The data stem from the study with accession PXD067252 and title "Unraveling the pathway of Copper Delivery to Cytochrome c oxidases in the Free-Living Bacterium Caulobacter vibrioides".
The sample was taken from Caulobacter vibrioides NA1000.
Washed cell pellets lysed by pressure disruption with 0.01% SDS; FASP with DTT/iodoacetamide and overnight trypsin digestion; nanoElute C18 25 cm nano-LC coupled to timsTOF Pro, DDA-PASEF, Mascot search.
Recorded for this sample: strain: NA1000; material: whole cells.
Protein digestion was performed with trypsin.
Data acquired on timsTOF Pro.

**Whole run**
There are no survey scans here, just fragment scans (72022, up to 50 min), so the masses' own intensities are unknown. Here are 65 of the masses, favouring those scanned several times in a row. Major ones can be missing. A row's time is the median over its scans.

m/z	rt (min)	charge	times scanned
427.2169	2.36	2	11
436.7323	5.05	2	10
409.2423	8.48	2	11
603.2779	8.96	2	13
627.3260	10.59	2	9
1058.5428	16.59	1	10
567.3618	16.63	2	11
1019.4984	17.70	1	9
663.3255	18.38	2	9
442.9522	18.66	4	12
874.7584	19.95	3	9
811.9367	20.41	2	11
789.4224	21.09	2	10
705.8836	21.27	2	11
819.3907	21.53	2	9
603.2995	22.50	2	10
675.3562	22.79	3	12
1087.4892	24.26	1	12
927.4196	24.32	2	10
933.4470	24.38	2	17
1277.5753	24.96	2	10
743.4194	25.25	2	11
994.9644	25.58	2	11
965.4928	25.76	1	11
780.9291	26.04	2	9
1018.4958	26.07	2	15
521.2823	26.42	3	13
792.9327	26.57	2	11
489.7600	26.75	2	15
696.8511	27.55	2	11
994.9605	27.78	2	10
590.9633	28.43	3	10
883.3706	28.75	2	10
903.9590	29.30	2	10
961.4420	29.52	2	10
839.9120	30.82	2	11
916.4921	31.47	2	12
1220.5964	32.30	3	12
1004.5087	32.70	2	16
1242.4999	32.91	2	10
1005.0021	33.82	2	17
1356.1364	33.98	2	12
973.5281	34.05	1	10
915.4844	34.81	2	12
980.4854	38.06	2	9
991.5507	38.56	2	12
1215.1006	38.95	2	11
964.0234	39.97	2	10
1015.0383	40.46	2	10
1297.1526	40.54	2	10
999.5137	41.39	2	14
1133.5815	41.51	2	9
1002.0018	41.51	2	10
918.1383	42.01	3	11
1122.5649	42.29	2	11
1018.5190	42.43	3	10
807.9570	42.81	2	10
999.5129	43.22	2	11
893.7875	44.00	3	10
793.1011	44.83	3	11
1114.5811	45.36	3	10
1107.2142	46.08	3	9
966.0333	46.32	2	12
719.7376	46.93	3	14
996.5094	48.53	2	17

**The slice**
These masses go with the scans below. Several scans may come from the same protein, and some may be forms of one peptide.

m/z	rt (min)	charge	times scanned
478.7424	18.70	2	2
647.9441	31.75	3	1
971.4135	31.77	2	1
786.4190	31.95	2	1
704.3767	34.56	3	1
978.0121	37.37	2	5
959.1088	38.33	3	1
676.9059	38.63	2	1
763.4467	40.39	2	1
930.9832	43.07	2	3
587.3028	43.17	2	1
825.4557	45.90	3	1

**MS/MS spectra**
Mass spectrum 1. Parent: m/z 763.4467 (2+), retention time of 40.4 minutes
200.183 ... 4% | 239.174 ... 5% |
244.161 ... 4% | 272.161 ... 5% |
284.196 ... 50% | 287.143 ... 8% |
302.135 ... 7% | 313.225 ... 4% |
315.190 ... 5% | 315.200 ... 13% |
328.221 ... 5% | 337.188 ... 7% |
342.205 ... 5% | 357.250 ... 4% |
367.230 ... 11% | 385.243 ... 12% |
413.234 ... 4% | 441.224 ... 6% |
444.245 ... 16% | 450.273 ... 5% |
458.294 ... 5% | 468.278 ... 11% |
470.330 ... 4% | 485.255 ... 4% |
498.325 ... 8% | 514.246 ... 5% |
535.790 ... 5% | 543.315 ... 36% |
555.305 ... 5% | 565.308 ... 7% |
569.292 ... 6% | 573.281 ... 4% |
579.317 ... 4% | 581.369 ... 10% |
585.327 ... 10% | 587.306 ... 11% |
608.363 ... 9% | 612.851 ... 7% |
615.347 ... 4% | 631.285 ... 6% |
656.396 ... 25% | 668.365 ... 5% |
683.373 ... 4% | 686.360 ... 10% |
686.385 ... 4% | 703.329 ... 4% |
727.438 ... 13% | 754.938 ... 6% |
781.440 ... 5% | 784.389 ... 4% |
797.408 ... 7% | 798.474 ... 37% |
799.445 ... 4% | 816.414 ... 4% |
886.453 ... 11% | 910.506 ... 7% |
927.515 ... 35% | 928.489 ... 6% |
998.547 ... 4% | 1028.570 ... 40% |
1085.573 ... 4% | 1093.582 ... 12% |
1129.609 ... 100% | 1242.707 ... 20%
Best hit: GLLITTEAAIVEAPK
Confidence: firm, 99%
Close rivals: none in contention
Assignments:
1129.609 → y11
284.196 → b3
1028.570 → y10
798.474 → y8
543.315 → y5
927.515 → y9
656.396 → y6
1242.707 → y12
444.245 → y4
727.438 → y7
315.200 → y3
581.369 → b6-H2O
498.325 → b5
302.135 → int(TEA)
612.851 → y12-H2O 2+
565.308 → y11 2+
754.938 → precursor-NH3 2+
328.221 → int(LIT)
342.205 → int(IVE)
781.440 → b8-H2O
244.161 → y2
799.445 → b8
470.330 → a5

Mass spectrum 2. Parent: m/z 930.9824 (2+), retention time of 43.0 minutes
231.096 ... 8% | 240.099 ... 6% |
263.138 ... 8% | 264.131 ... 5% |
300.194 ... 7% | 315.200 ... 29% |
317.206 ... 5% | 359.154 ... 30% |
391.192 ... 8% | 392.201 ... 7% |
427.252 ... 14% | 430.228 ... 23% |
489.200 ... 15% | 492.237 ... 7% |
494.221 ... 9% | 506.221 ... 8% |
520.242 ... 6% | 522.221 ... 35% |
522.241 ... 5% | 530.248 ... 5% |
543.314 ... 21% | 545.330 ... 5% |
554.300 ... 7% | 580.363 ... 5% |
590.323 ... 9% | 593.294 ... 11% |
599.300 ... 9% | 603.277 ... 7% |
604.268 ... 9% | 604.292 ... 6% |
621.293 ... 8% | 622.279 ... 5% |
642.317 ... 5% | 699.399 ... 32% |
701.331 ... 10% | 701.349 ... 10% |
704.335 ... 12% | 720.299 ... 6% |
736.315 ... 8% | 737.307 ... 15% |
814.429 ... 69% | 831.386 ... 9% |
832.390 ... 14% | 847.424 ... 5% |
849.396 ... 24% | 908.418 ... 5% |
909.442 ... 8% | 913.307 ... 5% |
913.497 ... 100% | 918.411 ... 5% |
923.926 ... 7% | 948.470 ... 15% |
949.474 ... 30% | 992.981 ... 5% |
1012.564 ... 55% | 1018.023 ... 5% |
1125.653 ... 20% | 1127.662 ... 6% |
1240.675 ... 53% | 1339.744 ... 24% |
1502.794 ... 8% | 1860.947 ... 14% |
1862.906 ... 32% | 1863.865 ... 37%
Best hit: TEQYVDLVVDGVIDPAK
Confidence: firm, 99%
Close rivals: none in contention
Assignments:
913.497 → y9
814.429 → y8
1012.564 → y10
1240.675 → y12
522.221 → b4
699.399 → y7
359.154 → b3
315.200 → y3
1339.744 → y13
849.396 → b7
430.228 → y4
543.314 → y5
1125.653 → y11
948.470 → b8
427.252 → int(VDLV)
1860.947 → precursor
593.294 → a5
604.268 → b5-NH3
831.386 → b7-H2O
494.221 → a4
736.315 → b6
231.096 → b2
1502.794 → y14
263.138 → int(YV)
506.221 → int(QYVD)
621.293 → b5
603.277 → b5-H2O
520.242 → int(EQYV)

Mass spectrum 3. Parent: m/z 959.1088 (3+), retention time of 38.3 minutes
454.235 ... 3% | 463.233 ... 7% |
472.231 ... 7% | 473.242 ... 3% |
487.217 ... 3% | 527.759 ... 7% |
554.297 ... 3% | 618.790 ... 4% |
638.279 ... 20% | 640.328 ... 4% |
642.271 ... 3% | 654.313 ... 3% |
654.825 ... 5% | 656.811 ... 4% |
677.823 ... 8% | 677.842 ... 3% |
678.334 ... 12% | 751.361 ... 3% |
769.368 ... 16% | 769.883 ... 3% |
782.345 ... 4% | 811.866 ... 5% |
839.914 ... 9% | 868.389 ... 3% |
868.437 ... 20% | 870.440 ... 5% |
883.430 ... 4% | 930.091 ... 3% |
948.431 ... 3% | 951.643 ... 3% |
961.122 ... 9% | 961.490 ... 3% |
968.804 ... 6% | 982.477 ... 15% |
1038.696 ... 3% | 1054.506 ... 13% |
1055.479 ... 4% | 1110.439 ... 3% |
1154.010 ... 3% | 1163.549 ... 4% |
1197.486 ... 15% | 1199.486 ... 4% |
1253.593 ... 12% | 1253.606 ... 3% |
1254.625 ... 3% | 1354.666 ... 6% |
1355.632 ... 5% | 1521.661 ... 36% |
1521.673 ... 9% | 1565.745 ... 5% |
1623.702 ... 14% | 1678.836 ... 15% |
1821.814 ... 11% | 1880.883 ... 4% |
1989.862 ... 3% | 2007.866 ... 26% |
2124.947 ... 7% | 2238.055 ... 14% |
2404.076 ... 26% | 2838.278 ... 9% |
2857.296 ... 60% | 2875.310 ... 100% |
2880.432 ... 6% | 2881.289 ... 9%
Best hit: KDDLPAEVGEAQTPNLSDDEISNMMR
Confidence: firm, 99%
Close rivals: none in contention
Assignments:
2875.310 → precursor
1521.661 → y13
2007.866 → y18
2404.076 → y22
868.437 → b8
638.279 → y5
769.368 → b7
1678.836 → b16
1197.486 → y10
2238.055 → b21
1054.506 → b10
1821.814 → y16
839.914 → b16 2+
677.823 → b13 2+
527.759 → b10 2+
2124.947 → b20
472.231 → b4
463.233 → b9 2+
1354.666 → b13
1565.745 → b15
811.866 → y14 2+
1880.883 → b18
640.328 → b6
883.430 → b17 2+
618.790 → b12-NH3 2+
1154.010 → y21 2+
751.361 → y6
1989.862 → y18-H2O
1253.606 → b12
642.271 → int(PNLSDD)
454.235 → b4-H2O
1110.439 → y9

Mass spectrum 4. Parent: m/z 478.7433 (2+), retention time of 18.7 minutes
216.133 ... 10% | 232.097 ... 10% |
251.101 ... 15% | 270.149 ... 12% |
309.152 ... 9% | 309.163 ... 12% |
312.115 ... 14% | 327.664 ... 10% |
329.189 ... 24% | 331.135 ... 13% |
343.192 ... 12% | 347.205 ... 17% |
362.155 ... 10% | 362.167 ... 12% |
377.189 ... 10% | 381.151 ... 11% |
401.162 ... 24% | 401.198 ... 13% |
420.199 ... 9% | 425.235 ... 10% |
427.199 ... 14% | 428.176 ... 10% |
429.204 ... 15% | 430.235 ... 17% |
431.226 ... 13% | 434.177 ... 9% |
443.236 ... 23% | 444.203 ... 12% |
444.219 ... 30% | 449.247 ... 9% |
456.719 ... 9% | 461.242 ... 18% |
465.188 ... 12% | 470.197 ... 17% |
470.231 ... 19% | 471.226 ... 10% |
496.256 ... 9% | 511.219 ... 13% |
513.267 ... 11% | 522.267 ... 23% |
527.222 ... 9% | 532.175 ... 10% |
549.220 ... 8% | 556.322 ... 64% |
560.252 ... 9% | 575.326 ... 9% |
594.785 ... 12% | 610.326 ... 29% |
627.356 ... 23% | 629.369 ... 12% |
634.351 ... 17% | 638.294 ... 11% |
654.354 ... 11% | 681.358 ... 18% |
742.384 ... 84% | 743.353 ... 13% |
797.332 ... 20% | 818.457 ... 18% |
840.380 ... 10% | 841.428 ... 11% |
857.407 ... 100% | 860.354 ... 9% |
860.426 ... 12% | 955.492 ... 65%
Best hit: no peptide assigned

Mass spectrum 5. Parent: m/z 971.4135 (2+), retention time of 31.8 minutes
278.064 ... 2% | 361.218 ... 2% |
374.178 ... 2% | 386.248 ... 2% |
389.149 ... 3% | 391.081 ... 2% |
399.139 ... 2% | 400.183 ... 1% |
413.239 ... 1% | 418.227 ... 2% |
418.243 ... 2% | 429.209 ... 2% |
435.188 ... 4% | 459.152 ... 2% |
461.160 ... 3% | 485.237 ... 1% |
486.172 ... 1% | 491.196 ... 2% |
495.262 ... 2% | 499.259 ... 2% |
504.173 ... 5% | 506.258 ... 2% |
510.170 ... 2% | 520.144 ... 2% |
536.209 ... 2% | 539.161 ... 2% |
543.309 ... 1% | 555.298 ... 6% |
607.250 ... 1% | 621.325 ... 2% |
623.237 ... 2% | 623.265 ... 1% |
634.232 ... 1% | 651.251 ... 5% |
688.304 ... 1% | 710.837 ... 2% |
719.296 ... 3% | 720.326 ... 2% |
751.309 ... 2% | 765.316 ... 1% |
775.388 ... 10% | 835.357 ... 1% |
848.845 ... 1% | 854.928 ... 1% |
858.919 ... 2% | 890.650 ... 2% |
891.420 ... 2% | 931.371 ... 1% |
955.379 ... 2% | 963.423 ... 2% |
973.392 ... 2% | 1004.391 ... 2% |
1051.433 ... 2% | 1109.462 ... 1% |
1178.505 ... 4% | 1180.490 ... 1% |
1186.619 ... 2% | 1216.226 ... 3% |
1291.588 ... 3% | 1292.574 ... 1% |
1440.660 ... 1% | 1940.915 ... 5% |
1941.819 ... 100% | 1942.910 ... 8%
Best hit: LDC[Carbamidomethyl]DFIAGC[Carbamidomethyl]DGYHGVSR
Confidence: firm, 99%
Close rivals: none in contention
Assignments:
1941.819 → precursor
775.388 → y7
555.298 → y5
651.251 → b5
504.173 → b4
1178.505 → y11
389.149 → b3
1291.588 → y12
361.218 → y3
418.243 → y4
710.837 → y13-H2O 2+
835.357 → b7
486.172 → b4-H2O
848.845 → y15-NH3 2+

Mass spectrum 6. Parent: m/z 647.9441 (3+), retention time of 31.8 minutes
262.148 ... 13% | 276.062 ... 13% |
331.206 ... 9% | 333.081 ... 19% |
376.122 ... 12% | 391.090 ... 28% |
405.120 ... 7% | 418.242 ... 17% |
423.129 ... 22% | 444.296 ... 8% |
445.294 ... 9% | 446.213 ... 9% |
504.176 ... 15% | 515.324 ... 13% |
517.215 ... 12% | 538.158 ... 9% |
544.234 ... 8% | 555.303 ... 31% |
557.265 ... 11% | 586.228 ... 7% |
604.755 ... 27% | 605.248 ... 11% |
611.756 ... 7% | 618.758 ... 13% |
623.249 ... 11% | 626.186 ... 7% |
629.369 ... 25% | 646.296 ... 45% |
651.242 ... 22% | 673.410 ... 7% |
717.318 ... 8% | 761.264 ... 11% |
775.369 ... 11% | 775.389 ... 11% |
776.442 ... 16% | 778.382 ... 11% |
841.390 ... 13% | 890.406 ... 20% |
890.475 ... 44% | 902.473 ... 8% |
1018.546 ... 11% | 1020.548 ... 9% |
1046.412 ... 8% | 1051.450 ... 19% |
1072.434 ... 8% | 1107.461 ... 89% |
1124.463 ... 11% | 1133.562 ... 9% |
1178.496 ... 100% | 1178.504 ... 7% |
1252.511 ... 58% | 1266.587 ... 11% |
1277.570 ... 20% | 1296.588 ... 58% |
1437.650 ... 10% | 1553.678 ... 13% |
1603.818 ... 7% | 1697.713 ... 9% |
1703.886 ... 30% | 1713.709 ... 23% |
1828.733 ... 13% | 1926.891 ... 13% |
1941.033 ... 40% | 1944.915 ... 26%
Same neutral mass as scan 5, in a different charge state and at about the same time. Recurring here: scan 5's b4, b5, y4, y5, y7 and y11.
Best hit: LDC[Carbamidomethyl]DFIAGC[Carbamidomethyl]DGYHGVSR
Confidence: firm, 99%
Close rivals: none in contention
Assignments:
1107.461 → y10
646.296 → y12 2+
555.303 → y5
391.090 → int(DC[Carbamidomethyl]D)
1713.709 → y15
651.242 → b5
890.406 → y8
418.242 → y4
504.176 → b4
1828.733 → y16
1553.678 → y14
262.148 → y2
517.215 → y9-NH3 2+
775.389 → y7
623.249 → a5
538.158 → int(DC[Carbamidomethyl]DF)
1178.504 → y11

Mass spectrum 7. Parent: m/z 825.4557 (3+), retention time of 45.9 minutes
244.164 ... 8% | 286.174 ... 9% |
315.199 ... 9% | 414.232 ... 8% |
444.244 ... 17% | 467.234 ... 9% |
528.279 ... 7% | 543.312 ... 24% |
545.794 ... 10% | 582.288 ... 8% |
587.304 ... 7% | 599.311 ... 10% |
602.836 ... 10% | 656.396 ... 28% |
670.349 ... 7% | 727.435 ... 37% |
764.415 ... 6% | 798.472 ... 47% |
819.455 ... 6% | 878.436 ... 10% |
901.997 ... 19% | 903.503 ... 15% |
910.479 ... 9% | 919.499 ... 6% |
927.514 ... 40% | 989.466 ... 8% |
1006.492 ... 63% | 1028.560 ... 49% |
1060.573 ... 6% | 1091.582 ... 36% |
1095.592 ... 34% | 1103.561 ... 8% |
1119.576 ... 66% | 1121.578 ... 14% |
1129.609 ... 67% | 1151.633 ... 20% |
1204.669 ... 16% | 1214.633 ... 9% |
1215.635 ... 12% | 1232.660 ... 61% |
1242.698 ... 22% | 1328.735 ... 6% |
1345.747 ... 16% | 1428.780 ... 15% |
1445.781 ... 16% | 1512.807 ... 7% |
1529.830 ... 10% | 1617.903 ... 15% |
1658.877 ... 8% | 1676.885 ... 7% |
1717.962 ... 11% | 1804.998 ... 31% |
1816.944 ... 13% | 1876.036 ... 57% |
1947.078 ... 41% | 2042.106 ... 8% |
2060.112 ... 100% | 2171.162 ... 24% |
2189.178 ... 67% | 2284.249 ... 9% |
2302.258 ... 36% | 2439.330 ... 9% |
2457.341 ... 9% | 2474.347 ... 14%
Best hit: not identified

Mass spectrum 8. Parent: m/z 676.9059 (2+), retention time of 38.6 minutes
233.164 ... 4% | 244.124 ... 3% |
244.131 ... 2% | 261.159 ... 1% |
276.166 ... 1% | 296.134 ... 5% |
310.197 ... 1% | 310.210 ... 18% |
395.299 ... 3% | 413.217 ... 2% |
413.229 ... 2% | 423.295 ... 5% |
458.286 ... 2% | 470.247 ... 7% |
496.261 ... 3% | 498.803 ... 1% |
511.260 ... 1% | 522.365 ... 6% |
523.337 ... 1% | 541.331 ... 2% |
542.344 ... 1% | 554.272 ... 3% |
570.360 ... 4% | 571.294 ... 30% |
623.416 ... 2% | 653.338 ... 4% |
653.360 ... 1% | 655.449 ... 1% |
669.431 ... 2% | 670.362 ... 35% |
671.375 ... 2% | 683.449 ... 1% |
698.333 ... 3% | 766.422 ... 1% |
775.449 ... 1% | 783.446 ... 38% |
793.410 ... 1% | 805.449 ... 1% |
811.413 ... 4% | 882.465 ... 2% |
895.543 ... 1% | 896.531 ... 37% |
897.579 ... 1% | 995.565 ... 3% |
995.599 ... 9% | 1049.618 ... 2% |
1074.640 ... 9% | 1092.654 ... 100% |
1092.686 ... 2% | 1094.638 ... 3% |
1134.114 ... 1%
Best hit: FIPVILVTGHTR
Confidence: firm, 99%
Close rivals: none in contention
Assignments:
1092.654 → y10
783.446 → y7
896.531 → y8
670.362 → y6
571.294 → y5
310.210 → int(IPV)
1074.640 → y10-H2O
995.599 → y9
470.247 → y4
522.365 → int(PVILV)
296.134 → int(TGH)
423.295 → int(IPVI)
233.164 → a2
570.360 → b5
653.338 → y6-NH3
554.272 → y5-NH3
413.229 → y3
623.416 → int(PVILVT)
683.449 → b6
261.159 → b2
766.422 → y7-NH3
276.166 → y2
Probably mixed in: TAALLALMAPSHR, 2+, precursor 676.38. Ions: b3 244.131, y4 496.261, b6 541.331, y8 882.465

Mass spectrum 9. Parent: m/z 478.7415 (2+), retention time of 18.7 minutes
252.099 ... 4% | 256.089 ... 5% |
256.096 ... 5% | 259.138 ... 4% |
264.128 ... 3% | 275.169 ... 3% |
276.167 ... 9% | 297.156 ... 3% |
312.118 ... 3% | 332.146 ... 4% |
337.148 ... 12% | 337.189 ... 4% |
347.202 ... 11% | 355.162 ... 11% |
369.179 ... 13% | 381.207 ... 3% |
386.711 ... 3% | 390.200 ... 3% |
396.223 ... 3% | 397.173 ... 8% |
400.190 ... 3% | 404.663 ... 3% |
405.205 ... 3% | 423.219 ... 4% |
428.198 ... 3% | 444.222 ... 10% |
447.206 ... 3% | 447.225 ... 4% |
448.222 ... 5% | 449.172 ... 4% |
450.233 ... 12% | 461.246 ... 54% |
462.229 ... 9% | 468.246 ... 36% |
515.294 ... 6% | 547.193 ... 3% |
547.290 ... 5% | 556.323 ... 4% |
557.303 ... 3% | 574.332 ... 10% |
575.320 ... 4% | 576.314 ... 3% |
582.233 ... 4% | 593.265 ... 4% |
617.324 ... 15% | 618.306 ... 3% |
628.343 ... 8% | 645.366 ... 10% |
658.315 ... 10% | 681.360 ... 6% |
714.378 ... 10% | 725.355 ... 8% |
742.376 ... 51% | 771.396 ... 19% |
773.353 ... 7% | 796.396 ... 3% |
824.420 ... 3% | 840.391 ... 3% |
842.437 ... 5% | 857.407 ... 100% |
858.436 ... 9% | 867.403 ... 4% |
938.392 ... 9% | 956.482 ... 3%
Best hit: VDD[Dehydrated]ALNATR
Confidence: good, 90%
Close rivals: none in contention
Assignments:
857.407 → y8
461.246 → y4
742.376 → y7
347.202 → y3
444.222 → y4-NH3
574.332 → y5
645.366 → y6
276.167 → y2
628.343 → y6-NH3
397.173 → int(DD[Dehydrated]AL)
725.355 → y7-NH3
556.323 → y5-H2O
259.138 → y2-NH3
956.482 → precursor
312.118 → b3
557.303 → y5-NH3

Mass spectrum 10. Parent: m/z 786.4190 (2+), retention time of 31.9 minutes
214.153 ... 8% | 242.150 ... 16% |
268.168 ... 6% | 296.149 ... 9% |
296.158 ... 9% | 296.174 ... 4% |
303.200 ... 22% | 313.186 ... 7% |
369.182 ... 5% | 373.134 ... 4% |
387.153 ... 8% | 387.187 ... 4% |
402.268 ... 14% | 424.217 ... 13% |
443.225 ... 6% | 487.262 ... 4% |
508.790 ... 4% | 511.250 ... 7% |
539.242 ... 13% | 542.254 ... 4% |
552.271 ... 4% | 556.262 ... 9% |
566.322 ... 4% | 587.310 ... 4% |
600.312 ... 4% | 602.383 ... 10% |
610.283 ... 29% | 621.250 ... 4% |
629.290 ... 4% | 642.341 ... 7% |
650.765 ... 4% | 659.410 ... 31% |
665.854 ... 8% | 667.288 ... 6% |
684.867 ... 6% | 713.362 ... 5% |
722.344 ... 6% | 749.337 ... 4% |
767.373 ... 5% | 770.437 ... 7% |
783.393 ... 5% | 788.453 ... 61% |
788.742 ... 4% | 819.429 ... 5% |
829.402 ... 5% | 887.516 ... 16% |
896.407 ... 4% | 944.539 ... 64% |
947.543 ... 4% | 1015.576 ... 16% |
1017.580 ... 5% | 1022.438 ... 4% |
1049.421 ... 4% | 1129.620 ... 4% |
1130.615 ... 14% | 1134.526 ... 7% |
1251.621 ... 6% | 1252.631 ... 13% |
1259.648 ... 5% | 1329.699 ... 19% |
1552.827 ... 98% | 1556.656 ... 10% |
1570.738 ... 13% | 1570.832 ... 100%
Best hit: QIAEN[Deamidated]AGVEGSIVVGK
Confidence: fair, 75%
Close rivals: QIAENAGVEGSIVVGK isolated at M+1 - speculative, 25%
Assignments, assuming the first:
944.539 → y10
788.453 → y8
659.410 → y7
610.283 → b6-H2O
303.200 → y3
1015.576 → y11
887.516 → y9
242.150 → b2
402.268 → y4
1130.615 → y12
539.242 → b5-H2O
424.217 → b4-H2O
602.383 → y6
296.158 → b3-NH3
214.153 → a2
387.153 → int(AEN[Deamidated]A)
665.854 → y14 2+
770.437 → y8-H2O
313.186 → b3
1251.621 → b13-H2O
1259.648 → y13
896.407 → b9-NH3
373.134 → int(EN[Deamidated]AG)
387.187 → int(EGSI)

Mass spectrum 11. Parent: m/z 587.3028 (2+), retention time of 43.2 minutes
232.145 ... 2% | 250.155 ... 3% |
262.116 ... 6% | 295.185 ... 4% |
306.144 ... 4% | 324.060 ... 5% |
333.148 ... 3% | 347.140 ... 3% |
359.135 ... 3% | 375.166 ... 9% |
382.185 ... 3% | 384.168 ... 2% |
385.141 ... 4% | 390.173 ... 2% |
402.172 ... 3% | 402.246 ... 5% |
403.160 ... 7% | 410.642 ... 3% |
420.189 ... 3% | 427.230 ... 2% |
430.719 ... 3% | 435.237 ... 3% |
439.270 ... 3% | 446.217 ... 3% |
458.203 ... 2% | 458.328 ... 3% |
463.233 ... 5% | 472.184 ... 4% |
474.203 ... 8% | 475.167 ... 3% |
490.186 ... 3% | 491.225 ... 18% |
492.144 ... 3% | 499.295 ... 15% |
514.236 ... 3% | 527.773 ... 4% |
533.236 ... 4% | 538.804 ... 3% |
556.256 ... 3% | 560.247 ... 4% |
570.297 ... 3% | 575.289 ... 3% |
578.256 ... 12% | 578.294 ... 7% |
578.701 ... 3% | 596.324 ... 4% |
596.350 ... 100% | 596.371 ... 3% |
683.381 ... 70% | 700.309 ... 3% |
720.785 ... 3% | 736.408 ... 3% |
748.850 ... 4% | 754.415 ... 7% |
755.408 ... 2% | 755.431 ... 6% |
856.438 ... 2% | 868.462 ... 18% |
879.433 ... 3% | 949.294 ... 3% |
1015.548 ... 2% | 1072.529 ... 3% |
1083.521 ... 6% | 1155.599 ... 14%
Best hit: unassigned

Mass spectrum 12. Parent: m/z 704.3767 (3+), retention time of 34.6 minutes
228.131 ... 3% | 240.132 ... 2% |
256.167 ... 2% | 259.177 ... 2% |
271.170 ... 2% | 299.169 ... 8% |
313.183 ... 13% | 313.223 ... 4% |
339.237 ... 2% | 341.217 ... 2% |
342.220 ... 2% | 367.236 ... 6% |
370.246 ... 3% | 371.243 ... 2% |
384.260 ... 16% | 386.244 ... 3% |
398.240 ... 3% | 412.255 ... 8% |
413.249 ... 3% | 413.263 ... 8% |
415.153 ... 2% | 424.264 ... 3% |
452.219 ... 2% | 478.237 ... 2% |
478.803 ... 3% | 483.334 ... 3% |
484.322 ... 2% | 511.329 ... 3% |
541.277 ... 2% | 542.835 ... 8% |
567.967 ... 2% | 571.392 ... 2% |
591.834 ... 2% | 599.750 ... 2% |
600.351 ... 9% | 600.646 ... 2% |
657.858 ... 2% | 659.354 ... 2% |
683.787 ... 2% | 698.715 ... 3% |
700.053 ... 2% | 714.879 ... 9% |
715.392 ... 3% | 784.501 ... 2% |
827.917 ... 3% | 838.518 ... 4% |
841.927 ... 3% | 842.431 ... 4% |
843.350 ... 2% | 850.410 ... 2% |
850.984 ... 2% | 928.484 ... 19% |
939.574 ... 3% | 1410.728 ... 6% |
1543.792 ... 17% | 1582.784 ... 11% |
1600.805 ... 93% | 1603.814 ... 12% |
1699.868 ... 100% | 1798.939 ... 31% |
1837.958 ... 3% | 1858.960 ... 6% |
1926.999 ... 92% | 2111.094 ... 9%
Best hit: ALAGVVGDNDDQTAGIAIVRR
Confidence: firm, 99%
Close rivals: none in contention
Assignments:
1699.868 → y16
1600.805 → y15
1926.999 → y19
1798.939 → y17
928.484 → y18 2+
1543.792 → y14
384.260 → a5
313.183 → b4
1582.784 → y15-H2O
714.879 → y13 2+
600.351 → y11 2+
413.263 → y3-NH3
412.255 → b5
542.835 → y10 2+
1410.728 → y13-H2O
838.518 → y8-NH3
842.431 → y16-NH3 2+ M+1
478.803 → y9 2+
841.927 → y16-NH3 2+
511.329 → b6
939.574 → y9-NH3
1837.958 → y18-H2O
591.834 → y11-NH3 2+
657.858 → y12 2+
256.167 → b3
341.217 → int(LAGV)

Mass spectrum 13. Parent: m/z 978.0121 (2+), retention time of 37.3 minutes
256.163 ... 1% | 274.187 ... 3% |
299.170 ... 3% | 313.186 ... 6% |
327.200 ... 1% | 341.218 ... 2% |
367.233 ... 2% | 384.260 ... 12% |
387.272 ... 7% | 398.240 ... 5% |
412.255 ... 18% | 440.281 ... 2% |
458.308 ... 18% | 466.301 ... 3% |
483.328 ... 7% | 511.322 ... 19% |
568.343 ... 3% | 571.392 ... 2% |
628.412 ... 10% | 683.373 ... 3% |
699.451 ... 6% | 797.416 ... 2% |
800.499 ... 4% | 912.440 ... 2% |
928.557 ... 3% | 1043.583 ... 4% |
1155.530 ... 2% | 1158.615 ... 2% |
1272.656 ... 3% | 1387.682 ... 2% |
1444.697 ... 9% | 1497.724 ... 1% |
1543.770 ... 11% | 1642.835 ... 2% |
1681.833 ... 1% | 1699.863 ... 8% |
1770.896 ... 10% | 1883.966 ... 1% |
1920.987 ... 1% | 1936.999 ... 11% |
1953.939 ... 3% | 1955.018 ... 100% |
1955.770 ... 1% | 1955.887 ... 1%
Compared with scan 12, this peptide measures about 156.10 Da lighter. Shared peaks include that scan's b3, b4, b5 and b6. Shifted by that mass: scan 12's y14 to 1387.682 (y13 here), y15 to 1444.697 (y14 here), y16 to 1543.770 (y15 here), y17 to 1642.835 (y16 here), y19 to 1770.896 (y18 here).
Best hit: ALAGVVGDNDDQTAGIAIVR
Confidence: firm, 99%
Close rivals: none in contention
Assignments:
1955.018 → precursor
511.322 → b6
458.308 → y4
412.255 → b5
384.260 → a5
1543.770 → y15
628.412 → y6
1770.896 → y18
1444.697 → y14
1699.863 → y17
387.272 → y3
483.328 → a6
313.186 → b4
699.451 → y7
800.499 → y8
1043.583 → y10
1272.656 → y12
274.187 → y2
568.343 → b7
683.373 → b8
928.557 → y9
1642.835 → y16
1158.615 → y11
1155.530 → b12
571.392 → y5
341.218 → int(LAGV)
797.416 → b9
912.440 → b10
1387.682 → y13
1497.724 → b16
327.200 → int(AGVV)
256.163 → b3
1681.833 → b18
1883.966 → y19

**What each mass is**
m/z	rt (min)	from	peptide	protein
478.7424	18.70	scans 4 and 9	VDD[Dehydrated]ALNATR	groEL
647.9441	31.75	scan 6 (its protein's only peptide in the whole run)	LDC[Carbamidomethyl]DFIAGC[Carbamidomethyl]DGYHGVSR	4-hydroxybenzoate 3-monooxygenase (A0A0H3CAS6) (rests on one peptide)
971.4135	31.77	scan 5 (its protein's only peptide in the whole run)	LDC[Carbamidomethyl]DFIAGC[Carbamidomethyl]DGYHGVSR	4-hydroxybenzoate 3-monooxygenase (A0A0H3CAS6) (rests on one peptide)
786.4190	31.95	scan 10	QIAEN[Deamidated]AGVEGSIVVGK (uncertain)	groEL
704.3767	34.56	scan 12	ALAGVVGDNDDQTAGIAIVRR	groEL
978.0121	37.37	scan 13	ALAGVVGDNDDQTAGIAIVR	groEL
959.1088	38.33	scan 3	KDDLPAEVGEAQTPNLSDDEISNMMR	cleA
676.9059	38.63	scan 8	FIPVILVTGHTR	cleA
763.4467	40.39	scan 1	GLLITTEAAIVEAPK	groEL
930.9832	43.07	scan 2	TEQYVDLVVDGVIDPAK	groEL
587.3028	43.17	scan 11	not assigned	-
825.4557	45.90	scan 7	not assigned	-

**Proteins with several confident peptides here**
- Scans 1, 2, 9, 10, 12 and 13: 6 peptides of Chaperonin GroEL (groEL, B8H163). These scans cover residues 396-404, 425-445, 453-468, 483-499 and 513-527 of its 547 residues.
- Scans 3 and 8: 2 peptides of Single domain receiver protein CleA (cleA, A0A0H3C5X2). These scans cover residues 92-103 and 169-194 of its 200 residues.